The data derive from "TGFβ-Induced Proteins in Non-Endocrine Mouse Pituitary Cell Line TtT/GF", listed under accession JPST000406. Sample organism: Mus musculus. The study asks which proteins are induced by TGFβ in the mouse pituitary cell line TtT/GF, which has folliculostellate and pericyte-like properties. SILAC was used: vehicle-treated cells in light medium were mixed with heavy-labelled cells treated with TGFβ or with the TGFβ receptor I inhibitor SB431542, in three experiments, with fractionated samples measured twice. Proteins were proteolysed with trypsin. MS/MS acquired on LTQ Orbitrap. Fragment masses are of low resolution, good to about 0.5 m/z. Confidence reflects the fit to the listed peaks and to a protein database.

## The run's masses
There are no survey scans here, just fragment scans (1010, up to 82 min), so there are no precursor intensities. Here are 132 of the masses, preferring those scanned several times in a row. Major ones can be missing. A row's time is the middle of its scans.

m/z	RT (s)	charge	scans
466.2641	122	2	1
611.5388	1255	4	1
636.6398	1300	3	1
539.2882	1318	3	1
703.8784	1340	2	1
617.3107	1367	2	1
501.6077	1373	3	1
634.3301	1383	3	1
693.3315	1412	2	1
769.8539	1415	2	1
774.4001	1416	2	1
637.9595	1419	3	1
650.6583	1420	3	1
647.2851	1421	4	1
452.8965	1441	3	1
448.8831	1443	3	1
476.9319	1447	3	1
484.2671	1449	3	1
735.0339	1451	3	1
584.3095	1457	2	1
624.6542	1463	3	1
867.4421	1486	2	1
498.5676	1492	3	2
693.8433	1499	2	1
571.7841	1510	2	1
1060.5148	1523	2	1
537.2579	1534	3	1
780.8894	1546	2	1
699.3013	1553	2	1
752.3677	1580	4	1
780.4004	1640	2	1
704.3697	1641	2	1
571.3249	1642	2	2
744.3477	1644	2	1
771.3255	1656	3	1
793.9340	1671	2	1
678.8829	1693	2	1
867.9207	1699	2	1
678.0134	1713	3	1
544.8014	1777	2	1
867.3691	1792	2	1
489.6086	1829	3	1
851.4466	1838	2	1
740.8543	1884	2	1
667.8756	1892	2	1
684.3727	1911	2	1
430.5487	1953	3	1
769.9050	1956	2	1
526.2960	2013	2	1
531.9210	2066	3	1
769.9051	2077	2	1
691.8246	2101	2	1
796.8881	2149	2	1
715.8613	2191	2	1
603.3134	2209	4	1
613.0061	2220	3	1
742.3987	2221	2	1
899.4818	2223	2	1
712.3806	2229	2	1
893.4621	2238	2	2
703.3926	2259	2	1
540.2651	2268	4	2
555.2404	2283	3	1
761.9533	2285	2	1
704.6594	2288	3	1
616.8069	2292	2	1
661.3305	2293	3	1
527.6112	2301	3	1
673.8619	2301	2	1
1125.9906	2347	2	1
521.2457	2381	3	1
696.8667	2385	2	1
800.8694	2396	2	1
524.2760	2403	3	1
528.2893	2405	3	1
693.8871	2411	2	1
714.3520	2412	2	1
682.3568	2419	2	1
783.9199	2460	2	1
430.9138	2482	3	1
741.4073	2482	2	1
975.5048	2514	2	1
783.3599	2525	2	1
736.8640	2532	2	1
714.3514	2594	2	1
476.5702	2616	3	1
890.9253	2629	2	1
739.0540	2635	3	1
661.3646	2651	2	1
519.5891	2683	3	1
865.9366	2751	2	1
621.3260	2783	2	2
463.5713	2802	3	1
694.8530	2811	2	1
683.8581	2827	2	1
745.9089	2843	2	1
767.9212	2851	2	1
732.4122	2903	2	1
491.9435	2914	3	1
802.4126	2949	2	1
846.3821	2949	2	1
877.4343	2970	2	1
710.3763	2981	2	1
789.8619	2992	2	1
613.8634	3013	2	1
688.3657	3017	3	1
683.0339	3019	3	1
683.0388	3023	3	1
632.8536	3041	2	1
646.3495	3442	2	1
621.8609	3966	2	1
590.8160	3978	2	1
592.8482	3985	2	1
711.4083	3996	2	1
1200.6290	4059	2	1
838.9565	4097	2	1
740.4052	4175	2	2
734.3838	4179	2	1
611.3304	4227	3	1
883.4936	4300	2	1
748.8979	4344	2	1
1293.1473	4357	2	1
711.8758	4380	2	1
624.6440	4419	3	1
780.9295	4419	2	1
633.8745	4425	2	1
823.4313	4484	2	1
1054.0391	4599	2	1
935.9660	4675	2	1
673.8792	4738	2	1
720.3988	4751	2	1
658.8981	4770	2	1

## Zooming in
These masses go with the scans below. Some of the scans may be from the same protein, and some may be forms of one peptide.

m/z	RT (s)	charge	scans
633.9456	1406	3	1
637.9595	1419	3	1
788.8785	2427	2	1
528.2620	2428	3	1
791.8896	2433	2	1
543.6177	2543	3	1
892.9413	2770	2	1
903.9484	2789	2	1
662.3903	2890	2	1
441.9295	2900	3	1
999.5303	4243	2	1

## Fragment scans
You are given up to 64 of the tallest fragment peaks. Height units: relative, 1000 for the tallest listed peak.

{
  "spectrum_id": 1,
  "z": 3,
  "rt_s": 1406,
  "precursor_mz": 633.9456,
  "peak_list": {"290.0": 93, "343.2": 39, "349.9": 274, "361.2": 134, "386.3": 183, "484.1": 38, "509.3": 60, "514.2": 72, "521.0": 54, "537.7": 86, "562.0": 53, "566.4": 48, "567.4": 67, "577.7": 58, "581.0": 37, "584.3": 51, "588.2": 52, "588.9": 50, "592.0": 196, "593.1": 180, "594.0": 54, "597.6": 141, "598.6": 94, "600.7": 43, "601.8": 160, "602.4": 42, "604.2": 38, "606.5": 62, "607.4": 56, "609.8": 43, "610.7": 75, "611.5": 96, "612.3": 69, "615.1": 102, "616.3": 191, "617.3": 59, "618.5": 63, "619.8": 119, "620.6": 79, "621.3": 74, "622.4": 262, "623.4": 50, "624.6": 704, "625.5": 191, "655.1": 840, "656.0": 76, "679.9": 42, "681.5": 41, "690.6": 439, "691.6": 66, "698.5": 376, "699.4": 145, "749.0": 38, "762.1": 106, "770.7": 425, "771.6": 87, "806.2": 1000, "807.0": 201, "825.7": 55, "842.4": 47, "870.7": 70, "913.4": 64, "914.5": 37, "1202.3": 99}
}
What each peak is:
386.3 → y4
698.5 → y7 +PSK
349.9 → y7(2+)
509.3 → y10(2+) +FGD
606.5 → y12(2+) +GH
655.1 → y13(2+) +P
690.6 → y14(2+) +A
770.7 → y15(2+) +C(+57.02)
806.2 → y16(2+) +A
537.7 → y16(3+)
290.0 → b2 +C(+57.02)E
361.2 → b3 +A
592.0 → b5 +C(+57.02)A
1202.3 → b11
601.8 → b11(2+)
597.6 → y12-H2O(2+)
343.2 → b3-H2O
699.4 → y7 13C
Proposed peptide: C(+57.02)EAC(+57.02)APGHFGDPSKPGGR, almost certain
Protein: Laminin subunit beta-2 (Lamb2, Q61292)

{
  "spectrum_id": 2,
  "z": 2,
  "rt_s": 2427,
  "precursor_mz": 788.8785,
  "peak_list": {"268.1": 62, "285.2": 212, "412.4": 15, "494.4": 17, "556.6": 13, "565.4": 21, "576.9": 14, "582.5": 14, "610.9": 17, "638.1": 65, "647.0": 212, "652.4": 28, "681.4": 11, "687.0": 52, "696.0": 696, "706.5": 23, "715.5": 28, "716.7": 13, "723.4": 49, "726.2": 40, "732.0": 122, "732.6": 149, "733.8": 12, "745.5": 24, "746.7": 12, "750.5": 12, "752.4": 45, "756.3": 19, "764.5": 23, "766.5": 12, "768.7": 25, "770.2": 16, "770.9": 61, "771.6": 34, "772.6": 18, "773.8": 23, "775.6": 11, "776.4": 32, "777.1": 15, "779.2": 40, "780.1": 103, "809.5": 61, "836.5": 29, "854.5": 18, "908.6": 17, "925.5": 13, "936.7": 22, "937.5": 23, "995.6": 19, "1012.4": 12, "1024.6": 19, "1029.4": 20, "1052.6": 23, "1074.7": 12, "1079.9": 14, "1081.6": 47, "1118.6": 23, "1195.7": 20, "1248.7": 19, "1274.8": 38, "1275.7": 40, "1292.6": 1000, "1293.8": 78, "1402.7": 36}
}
What each peak is:
565.4 → y5
652.4 → y6 +S
937.5 → y9 +TLA
1081.6 → y11 +GS
1292.6 → y13 +PN
647.0 → y13(2+)
715.5 → y14(2+) +H
285.2 → b2 +FH
854.5 → b8
925.5 → b9 +A
1402.7 → b14
1275.7 → y13-NH3
268.1 → b2-NH3
780.1 → parent-H2O(2+)
1293.8 → y13 13C
Proposed peptide: FHPNGSTLASAGFDR, almost certain
Protein: U5 small nuclear ribonucleoprotein 40 kDa protein (Snrnp40, Q6PE01)

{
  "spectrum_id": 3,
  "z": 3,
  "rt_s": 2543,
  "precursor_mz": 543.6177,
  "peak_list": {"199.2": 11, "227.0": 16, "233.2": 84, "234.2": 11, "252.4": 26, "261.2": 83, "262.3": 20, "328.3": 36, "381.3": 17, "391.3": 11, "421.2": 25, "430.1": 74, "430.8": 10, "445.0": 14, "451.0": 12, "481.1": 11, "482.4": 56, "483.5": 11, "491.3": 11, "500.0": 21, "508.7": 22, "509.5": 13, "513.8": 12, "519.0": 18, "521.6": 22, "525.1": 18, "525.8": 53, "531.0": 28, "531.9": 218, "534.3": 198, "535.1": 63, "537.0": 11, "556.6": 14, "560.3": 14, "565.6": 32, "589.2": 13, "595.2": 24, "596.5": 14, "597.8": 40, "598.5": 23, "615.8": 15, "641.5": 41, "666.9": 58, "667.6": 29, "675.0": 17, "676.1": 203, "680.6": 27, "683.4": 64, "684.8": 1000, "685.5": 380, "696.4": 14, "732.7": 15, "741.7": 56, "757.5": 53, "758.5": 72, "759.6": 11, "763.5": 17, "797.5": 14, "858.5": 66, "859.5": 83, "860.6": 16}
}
What each peak is:
482.4 → y4
595.2 → y5 +L
597.8 → y10(2+)
684.8 → y12(2+) +SS
741.7 → y13(2+) +L
261.2 → b2 +FL
676.1 → y12-H2O(2+)
233.2 → a2
483.5 → y4 13C
Proposed peptide: FLSSPHYTTLTEAR(+6.02), almost certain
Protein: Alpha-mannosidase 2 (Man2a1, P27046)

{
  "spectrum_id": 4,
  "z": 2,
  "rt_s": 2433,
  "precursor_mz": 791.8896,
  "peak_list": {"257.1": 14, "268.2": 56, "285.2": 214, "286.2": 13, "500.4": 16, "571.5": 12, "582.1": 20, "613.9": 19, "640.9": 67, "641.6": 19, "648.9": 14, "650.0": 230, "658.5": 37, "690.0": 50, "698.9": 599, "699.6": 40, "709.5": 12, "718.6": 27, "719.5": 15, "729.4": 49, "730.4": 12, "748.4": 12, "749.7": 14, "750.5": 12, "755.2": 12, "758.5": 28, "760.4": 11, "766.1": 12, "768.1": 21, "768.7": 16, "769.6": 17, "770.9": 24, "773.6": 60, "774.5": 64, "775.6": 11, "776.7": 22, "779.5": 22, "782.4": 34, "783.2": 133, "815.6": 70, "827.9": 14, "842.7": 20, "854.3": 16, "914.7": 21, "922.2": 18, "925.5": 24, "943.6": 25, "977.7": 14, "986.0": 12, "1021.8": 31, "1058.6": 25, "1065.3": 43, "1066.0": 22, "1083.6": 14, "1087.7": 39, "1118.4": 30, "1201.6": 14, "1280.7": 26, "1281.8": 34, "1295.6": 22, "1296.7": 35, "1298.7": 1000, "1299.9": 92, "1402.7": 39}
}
Compared with scan 2, the neutral mass is about 6.02 Da heavier. Shared peaks include scan 2's b2 and b14. Shifted by that mass, divided by the ion's charge: scan 2's y6 to 658.5, y9 to 943.6, y11 to 1087.7, y13 to 1298.7, y13(2+) to 650.0.
What each peak is:
658.5 → y6
729.4 → y7 +A
943.6 → y9 +TL
1087.7 → y11 +GS
1298.7 → y13 +PN
650.0 → y13(2+)
718.6 → y14(2+) +H
285.2 → b2 +FH
1402.7 → b14
1280.7 → y13-H2O
1281.8 → y13-NH3
640.9 → y13-H2O(2+)
268.2 → b2-NH3
783.2 → parent-H2O(2+)
730.4 → y7 13C
1299.9 → y13 13C
Proposed peptide: FHPNGSTLASAGFDR(+6.02), almost certain
Protein: U5 small nuclear ribonucleoprotein 40 kDa protein (Snrnp40, Q6PE01)

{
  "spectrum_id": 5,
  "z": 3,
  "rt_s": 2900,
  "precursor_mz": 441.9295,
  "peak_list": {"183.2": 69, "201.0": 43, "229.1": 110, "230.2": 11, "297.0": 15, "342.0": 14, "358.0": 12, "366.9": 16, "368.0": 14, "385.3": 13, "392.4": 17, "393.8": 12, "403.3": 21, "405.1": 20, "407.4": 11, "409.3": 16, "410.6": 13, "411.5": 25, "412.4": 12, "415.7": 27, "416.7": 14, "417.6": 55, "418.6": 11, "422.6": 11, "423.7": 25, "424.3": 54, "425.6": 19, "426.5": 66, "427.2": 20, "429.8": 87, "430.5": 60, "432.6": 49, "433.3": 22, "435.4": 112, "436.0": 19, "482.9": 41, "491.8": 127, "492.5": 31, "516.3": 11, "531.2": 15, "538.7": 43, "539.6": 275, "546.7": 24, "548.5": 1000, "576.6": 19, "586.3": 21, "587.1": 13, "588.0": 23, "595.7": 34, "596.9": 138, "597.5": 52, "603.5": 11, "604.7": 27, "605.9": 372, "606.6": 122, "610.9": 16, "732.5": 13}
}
What each peak is:
403.3 → y3 +LHK(+6.02)
435.4 → y7(2+)
491.8 → y8(2+) +I
548.5 → y9(2+) +L
605.9 → y10(2+) +D
229.1 → b2 +LD
539.6 → y9-H2O(2+)
596.9 → y10-H2O(2+)
201.0 → a2
Proposed peptide: LDLIHESILHK(+6.02), almost certain
Protein: Eukaryotic translation initiation factor 4 gamma 2 (Eif4g2, Q62448)

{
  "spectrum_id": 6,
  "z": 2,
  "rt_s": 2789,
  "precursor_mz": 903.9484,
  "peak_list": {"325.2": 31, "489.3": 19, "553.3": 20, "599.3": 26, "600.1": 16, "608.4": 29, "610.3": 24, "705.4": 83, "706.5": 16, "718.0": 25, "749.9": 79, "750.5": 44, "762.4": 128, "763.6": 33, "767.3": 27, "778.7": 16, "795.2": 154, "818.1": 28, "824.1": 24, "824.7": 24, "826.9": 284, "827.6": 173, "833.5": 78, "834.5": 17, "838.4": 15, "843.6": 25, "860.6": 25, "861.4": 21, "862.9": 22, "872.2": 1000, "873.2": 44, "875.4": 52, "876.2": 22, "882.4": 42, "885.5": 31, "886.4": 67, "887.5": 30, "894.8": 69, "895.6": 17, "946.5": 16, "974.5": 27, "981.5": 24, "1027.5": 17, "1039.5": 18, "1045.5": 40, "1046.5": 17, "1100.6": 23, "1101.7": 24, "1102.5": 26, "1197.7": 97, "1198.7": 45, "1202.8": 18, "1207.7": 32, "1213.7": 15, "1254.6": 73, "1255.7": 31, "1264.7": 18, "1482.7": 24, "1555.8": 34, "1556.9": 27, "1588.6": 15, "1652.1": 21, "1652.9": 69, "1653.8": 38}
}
What each peak is:
325.2 → y3 +SGR(+6.02)
608.4 → y6 +PGE
705.4 → y7 +P
762.4 → y8 +G
833.5 → y9 +A
1100.6 → y12 +PGL
1197.7 → y13 +P
599.3 → y13(2+)
1254.6 → y14 +G
749.9 → y16(2+) +PM(+15.99)
1555.8 → y17 +G
1652.9 → y18 +P
826.9 → y18(2+)
875.4 → y19(2+) +P
553.3 → b6
610.3 → b7 +G
861.4 → b10 +PPG
974.5 → b11 +L
1045.5 → b12 +A
1102.5 → b13 +G
1482.7 → b17
1027.5 → b12-H2O
706.5 → y7 13C
763.6 → y8 13C
834.5 → y9 13C
1046.5 → b12 13C
1198.7 → y13 13C
1255.7 → y14 13C
1556.9 → y17 13C
1653.8 → y18 13C
Proposed peptide: GPPGPM(+15.99)GPPGLAGPPGESGR(+6.02), highly likely; or GPPGP(+15.99)MGPPGLAGPPGESGR(+6.02), less likely
Protein: Collagen alpha-1(I) chain (Col1a1, P11087)

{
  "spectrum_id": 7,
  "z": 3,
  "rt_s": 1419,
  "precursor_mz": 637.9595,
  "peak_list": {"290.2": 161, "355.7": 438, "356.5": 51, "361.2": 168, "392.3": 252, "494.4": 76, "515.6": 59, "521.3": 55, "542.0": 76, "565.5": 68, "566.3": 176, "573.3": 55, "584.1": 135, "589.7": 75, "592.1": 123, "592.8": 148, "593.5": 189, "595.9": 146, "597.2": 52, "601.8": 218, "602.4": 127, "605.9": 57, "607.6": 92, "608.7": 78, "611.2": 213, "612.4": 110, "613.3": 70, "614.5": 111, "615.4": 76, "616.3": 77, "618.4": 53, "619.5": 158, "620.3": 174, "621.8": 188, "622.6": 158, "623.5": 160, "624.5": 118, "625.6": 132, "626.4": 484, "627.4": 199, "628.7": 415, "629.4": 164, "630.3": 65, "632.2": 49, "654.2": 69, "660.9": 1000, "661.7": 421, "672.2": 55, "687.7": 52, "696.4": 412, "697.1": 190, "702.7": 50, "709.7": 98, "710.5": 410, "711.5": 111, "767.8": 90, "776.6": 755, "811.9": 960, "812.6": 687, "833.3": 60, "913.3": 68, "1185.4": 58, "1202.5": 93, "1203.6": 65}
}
Against scan 1, this peptide measures about 12.04 Da heavier. Recurring here: that scan's b2, b3, b11 and b11(2+). Shifted by that mass, divided by the ion's charge: that scan's y7 to 710.5, y7(2+) to 355.7, y13(2+) to 660.9, y14(2+) to 696.4, y15(2+) to 776.6.
What each peak is:
392.3 → y4
710.5 → y7 +PSK(+6.02)
355.7 → y7(2+)
584.1 → y11(2+)
660.9 → y13(2+) +PG
696.4 → y14(2+) +A
776.6 → y15(2+) +C(+57.02)
811.9 → y16(2+) +A
290.2 → b2 +C(+57.02)E
361.2 → b3 +A
521.3 → b4 +C(+57.02)
1202.5 → b11
601.8 → b11(2+)
592.8 → b11-H2O(2+)
632.2 → parent-H2O(3+)
711.5 → y7 13C
1203.6 → b11 13C
Proposed peptide: C(+57.02)EAC(+57.02)APGHFGDPSK(+6.02)PGGR(+6.02), almost certain
Protein: Laminin subunit beta-2 (Lamb2, Q61292)

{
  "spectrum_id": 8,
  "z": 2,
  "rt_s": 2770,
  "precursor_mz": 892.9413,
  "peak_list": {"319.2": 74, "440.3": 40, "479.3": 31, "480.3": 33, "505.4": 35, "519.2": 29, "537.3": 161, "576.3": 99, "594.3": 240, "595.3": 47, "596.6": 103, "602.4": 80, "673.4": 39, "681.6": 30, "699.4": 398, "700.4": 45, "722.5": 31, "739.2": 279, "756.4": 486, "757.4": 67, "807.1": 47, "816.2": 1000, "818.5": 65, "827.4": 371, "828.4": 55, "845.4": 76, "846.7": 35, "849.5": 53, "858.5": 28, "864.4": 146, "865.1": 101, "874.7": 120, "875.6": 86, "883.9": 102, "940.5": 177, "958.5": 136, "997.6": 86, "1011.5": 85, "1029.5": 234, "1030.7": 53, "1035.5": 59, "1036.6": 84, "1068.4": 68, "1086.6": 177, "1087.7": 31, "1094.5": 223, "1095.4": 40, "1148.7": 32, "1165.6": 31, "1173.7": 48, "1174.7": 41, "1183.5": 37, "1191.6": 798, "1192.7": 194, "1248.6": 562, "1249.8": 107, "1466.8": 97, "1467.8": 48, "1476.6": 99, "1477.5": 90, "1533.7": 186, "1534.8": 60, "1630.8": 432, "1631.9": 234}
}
Relative to scan 6, this peptide measures about 22.01 Da lighter. Moved by the same mass, divided by the ion's charge: scan 6's y16(2+) to 739.2, y17 to 1533.7, y18 to 1630.8, y18(2+) to 816.2, y19(2+) to 864.4.
What each peak is:
319.2 → y3 +SGR
505.4 → y5 +GE
602.4 → y6 +P
699.4 → y7 +P
756.4 → y8 +G
827.4 → y9 +A
940.5 → y10 +L
997.6 → y11 +G
1094.5 → y12 +P
1191.6 → y13 +P
596.6 → y13(2+)
1248.6 → y14 +G
1476.6 → y16 +PM
739.2 → y16(2+)
1533.7 → y17 +G
1630.8 → y18 +P
816.2 → y18(2+)
864.4 → y19(2+) +P
537.3 → b6
594.3 → b7 +G
845.4 → b10 +PPG
958.5 → b11 +L
1029.5 → b12 +A
1086.6 → b13 +G
1183.5 → b14 +P
1466.8 → b17 +PGE
1173.7 → y13-H2O
807.1 → y18-H2O(2+)
519.2 → b6-H2O
576.3 → b7-H2O
673.4 → b8-H2O
1011.5 → b12-H2O
1165.6 → b14-H2O
883.9 → parent-H2O(2+)
595.3 → b7 13C
700.4 → y7 13C
757.4 → y8 13C
828.4 → y9 13C
1030.7 → b12 13C
1087.7 → b13 13C
1095.4 → y12 13C
1192.7 → y13 13C
1249.8 → y14 13C
1467.8 → b17 13C
1477.5 → y16 13C
1534.8 → y17 13C
1631.9 → y18 13C
Proposed peptide: GPPGPMGPPGLAGPPGESGR, almost certain
Protein: Collagen alpha-1(I) chain (Col1a1, P11087)

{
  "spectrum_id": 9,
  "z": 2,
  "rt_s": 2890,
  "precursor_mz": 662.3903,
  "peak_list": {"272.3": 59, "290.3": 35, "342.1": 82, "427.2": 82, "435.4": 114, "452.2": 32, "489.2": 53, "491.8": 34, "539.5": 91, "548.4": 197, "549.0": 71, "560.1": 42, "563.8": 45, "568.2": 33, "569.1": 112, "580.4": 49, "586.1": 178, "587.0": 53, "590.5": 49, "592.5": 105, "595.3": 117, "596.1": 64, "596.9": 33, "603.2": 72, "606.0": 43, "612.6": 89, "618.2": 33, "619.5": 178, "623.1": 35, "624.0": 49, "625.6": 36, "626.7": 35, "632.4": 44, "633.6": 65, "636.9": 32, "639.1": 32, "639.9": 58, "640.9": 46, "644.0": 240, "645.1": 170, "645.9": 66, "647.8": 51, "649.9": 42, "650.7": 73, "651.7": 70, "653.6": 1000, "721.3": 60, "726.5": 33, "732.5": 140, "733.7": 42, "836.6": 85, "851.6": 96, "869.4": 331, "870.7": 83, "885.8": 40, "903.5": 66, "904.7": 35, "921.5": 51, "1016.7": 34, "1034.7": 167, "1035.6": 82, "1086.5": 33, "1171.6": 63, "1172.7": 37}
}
The same neutral mass as scan 5, in a different charge state and at about the same time. Shared peaks include that scan's y7(2+), y8(2+), y9(2+) and y10(2+).
What each peak is:
290.3 → y2 +HK(+6.02)
732.5 → y6
869.4 → y7 +H
435.4 → y7(2+)
491.8 → y8(2+) +I
548.4 → y9(2+) +L
606.0 → y10(2+) +D
342.1 → b3 +LDL
592.5 → b5 +IH
721.3 → b6 +E
921.5 → b8 +SI
1034.7 → b9 +L
1171.6 → b10 +H
851.6 → y7-H2O
539.5 → y9-H2O(2+)
903.5 → b8-H2O
1016.7 → b9-H2O
427.2 → a4
653.6 → parent-H2O(2+)
1035.6 → b9 13C
1172.7 → b10 13C
Proposed peptide: LDLIHESILHK(+6.02), almost certain
Protein: Eukaryotic translation initiation factor 4 gamma 2 (Eif4g2, Q62448)

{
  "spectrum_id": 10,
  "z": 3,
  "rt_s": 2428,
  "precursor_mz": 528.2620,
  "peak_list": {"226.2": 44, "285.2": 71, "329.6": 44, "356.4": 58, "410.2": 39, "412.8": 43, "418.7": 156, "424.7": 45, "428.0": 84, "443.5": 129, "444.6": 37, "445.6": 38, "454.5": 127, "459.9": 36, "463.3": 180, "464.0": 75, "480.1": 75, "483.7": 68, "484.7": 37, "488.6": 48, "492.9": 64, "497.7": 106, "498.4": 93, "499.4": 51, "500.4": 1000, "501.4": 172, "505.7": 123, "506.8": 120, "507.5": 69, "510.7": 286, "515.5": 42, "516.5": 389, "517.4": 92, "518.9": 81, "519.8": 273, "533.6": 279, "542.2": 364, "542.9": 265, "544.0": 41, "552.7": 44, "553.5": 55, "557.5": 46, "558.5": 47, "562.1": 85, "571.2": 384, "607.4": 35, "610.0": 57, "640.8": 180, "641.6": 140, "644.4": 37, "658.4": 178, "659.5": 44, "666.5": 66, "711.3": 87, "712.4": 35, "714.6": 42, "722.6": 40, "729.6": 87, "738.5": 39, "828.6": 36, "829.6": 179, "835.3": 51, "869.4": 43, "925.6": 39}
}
The same neutral mass as scan 4, at another charge and at about the same time. The peaks in common include that scan's b2, y6 and y7.
What each peak is:
443.5 → y3 +FDR(+6.02)
500.4 → y4 +G
658.4 → y6 +SA
729.6 → y7 +A
285.2 → b2 +FH
428.0 → b8(2+)
925.6 → b9 +A
542.2 → b11(2+) +SA
644.4 → b13(2+) +GF
454.5 → b9-H2O(2+)
533.6 → b11-H2O(2+)
562.1 → b12-H2O(2+)
463.3 → b9(2+) or y9-H2O(2+)
571.2 → b12(2+) or y5
444.6 → y3 13C
501.4 → y4 13C
659.5 → y6 13C
Proposed peptide: FHPNGSTLASAGFDR(+6.02), almost certain
Protein: U5 small nuclear ribonucleoprotein 40 kDa protein (Snrnp40, Q6PE01)

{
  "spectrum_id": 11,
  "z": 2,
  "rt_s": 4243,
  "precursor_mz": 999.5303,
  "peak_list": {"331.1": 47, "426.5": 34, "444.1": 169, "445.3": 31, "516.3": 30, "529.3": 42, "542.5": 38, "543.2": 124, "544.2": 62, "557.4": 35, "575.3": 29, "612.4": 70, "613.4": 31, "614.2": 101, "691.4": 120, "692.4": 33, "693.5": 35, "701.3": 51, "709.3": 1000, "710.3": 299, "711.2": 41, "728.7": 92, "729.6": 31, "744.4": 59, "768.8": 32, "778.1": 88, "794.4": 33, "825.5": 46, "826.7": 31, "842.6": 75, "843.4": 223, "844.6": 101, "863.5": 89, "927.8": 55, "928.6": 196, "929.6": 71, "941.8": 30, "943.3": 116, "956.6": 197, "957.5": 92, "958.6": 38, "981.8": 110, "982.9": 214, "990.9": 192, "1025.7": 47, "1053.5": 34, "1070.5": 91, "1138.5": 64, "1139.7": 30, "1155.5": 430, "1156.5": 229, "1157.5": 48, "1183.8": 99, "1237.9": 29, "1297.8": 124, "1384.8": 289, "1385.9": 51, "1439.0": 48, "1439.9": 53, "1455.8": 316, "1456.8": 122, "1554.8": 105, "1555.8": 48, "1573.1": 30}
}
What each peak is: -
Proposed peptide: none found

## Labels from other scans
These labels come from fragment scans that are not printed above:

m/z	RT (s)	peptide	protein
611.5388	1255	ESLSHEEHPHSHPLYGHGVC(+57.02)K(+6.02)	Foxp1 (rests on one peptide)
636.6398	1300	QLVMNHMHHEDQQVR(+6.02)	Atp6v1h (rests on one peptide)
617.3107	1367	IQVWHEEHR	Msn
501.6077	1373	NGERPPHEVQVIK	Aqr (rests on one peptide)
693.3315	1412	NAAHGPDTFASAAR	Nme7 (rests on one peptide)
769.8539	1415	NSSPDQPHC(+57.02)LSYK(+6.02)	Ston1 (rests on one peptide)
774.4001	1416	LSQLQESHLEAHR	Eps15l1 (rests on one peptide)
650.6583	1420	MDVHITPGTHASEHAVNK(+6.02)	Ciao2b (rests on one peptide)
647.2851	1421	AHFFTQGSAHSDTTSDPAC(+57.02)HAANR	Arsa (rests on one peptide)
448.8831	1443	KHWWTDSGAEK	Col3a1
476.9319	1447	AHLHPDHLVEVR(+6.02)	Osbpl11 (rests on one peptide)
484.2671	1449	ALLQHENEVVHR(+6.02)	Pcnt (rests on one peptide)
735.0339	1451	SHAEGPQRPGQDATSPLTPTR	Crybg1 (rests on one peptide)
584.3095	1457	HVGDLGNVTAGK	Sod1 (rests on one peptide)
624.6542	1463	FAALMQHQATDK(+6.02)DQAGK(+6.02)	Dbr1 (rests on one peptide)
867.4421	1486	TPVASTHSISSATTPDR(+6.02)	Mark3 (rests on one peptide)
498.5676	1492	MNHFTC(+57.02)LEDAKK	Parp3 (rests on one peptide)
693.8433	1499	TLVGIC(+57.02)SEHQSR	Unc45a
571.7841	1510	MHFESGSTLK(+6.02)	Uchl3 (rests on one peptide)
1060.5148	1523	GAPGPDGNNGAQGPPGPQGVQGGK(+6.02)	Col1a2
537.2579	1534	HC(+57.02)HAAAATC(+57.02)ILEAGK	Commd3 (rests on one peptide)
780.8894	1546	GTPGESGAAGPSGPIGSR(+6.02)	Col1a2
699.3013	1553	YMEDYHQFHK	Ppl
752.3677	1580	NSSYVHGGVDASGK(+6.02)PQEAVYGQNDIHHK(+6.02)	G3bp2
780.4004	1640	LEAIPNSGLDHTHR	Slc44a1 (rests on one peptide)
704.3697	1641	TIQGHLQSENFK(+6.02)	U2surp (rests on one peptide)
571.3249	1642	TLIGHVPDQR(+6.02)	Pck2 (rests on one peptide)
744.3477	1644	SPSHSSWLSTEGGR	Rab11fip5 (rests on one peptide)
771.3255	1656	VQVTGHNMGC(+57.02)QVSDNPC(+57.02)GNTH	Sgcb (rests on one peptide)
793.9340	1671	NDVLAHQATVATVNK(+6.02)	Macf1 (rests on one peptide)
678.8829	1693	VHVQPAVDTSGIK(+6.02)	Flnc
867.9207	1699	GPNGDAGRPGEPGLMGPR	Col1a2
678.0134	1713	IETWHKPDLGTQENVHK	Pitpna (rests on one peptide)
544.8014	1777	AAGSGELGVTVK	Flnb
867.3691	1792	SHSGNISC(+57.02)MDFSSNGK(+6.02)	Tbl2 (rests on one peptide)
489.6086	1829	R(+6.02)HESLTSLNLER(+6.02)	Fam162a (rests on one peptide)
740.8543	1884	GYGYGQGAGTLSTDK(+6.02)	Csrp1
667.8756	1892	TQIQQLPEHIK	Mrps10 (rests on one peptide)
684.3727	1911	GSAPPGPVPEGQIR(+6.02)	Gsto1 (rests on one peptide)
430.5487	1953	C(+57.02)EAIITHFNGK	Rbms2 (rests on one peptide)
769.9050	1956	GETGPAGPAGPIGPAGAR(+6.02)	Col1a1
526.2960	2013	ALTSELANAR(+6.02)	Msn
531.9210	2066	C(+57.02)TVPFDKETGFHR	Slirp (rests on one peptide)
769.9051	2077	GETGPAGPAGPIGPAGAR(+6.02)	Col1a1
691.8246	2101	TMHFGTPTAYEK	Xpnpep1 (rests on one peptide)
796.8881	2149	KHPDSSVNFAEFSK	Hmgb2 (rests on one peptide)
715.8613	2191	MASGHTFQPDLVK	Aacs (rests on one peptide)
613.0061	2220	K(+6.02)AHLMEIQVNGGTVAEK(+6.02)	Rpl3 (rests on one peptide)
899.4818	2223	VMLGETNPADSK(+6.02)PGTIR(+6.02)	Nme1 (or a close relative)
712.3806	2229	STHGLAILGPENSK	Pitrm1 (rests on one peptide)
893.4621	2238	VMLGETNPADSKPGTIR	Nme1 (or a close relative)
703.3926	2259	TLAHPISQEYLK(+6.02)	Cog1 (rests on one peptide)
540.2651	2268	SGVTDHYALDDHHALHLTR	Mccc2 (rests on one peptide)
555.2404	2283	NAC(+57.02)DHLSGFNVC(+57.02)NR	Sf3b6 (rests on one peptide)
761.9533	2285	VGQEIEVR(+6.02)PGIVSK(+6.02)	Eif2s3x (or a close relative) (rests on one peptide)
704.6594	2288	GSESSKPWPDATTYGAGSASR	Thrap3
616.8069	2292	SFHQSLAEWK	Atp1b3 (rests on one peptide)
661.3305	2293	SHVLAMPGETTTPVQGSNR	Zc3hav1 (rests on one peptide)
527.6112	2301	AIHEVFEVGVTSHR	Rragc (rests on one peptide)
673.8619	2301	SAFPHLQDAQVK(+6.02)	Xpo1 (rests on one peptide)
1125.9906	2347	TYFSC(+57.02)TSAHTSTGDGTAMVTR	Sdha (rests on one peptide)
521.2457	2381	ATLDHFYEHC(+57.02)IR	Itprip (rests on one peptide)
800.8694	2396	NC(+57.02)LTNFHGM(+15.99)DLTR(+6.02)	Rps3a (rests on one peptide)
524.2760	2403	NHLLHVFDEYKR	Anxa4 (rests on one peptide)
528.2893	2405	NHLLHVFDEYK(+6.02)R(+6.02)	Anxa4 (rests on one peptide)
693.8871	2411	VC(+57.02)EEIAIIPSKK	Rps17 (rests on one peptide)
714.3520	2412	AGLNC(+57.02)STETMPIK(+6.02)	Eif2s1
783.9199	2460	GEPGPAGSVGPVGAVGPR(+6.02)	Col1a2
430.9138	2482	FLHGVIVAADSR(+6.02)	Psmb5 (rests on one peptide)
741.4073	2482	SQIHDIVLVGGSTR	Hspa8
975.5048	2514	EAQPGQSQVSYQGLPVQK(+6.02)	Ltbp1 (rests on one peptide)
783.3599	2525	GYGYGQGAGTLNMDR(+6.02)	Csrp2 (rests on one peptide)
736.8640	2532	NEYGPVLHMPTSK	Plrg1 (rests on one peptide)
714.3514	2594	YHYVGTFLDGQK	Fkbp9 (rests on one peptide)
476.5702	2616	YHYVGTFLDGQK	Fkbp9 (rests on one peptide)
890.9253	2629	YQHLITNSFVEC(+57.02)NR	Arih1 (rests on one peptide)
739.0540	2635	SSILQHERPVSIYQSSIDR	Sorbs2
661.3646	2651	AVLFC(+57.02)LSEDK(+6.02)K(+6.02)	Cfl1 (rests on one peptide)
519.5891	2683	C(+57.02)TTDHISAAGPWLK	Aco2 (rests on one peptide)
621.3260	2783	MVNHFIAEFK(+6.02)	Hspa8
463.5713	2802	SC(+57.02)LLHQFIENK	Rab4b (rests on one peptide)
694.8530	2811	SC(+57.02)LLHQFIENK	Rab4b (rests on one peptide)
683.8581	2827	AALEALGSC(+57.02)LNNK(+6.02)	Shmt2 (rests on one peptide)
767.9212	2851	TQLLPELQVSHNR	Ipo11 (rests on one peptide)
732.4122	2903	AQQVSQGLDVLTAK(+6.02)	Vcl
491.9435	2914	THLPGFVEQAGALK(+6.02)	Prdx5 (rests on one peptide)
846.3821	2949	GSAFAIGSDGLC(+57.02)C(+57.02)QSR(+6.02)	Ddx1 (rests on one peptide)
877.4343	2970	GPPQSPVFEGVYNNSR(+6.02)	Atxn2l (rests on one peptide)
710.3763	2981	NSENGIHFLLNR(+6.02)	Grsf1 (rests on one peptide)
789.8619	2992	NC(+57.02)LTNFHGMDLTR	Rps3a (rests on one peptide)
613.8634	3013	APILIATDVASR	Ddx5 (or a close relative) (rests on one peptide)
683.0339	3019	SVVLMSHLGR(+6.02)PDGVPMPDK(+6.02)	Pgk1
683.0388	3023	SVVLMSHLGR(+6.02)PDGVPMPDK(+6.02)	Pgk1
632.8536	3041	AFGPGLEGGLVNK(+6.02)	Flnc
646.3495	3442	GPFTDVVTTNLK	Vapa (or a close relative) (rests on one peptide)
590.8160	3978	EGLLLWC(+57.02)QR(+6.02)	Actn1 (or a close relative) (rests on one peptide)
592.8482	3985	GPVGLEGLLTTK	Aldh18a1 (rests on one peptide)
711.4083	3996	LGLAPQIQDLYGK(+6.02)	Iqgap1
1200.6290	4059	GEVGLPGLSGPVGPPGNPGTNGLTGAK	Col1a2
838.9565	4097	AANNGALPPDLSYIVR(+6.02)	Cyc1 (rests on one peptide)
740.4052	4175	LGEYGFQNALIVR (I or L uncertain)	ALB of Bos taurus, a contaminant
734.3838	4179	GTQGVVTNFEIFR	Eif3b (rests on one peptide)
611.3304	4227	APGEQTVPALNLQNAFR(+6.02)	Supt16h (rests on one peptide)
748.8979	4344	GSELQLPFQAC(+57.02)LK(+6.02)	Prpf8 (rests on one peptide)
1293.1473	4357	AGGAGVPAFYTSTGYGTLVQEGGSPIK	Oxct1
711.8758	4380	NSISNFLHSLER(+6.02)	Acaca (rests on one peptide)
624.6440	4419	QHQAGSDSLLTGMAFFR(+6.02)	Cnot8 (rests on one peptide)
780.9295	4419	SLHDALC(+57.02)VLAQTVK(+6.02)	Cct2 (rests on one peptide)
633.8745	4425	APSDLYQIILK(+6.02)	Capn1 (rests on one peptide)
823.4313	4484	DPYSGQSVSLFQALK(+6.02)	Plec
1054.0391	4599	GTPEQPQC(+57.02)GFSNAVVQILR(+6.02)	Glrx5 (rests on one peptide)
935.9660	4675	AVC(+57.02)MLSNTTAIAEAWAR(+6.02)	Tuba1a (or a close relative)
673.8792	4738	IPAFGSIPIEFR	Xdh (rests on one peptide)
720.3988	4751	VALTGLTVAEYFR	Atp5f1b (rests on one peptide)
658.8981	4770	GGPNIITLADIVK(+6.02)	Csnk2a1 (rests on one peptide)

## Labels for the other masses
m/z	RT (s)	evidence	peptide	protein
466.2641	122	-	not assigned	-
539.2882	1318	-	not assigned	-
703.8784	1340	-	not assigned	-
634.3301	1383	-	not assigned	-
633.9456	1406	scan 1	C(+57.02)EAC(+57.02)APGHFGDPSKPGGR	Lamb2
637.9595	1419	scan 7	C(+57.02)EAC(+57.02)APGHFGDPSK(+6.02)PGGR(+6.02)	Lamb2
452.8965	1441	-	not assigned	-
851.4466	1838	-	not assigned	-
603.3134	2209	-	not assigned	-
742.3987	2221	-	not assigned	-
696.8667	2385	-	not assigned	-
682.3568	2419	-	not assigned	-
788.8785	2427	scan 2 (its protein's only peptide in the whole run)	FHPNGSTLASAGFDR	Snrnp40 (rests on one peptide)
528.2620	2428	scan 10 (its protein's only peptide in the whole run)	FHPNGSTLASAGFDR(+6.02)	Snrnp40 (rests on one peptide)
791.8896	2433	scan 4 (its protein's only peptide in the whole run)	FHPNGSTLASAGFDR(+6.02)	Snrnp40 (rests on one peptide)
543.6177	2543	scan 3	FLSSPHYTTLTEAR(+6.02)	Man2a1
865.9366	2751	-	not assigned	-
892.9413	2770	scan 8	GPPGPMGPPGLAGPPGESGR	Col1a1
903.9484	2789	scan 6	GPPGPM(+15.99)GPPGLAGPPGESGR(+6.02) (site uncertain)	Col1a1
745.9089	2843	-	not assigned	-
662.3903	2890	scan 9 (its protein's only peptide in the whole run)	LDLIHESILHK(+6.02)	Eif4g2 (rests on one peptide)
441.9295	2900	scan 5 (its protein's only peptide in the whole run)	LDLIHESILHK(+6.02)	Eif4g2 (rests on one peptide)
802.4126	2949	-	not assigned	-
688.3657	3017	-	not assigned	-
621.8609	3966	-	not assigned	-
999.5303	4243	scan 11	not assigned	-
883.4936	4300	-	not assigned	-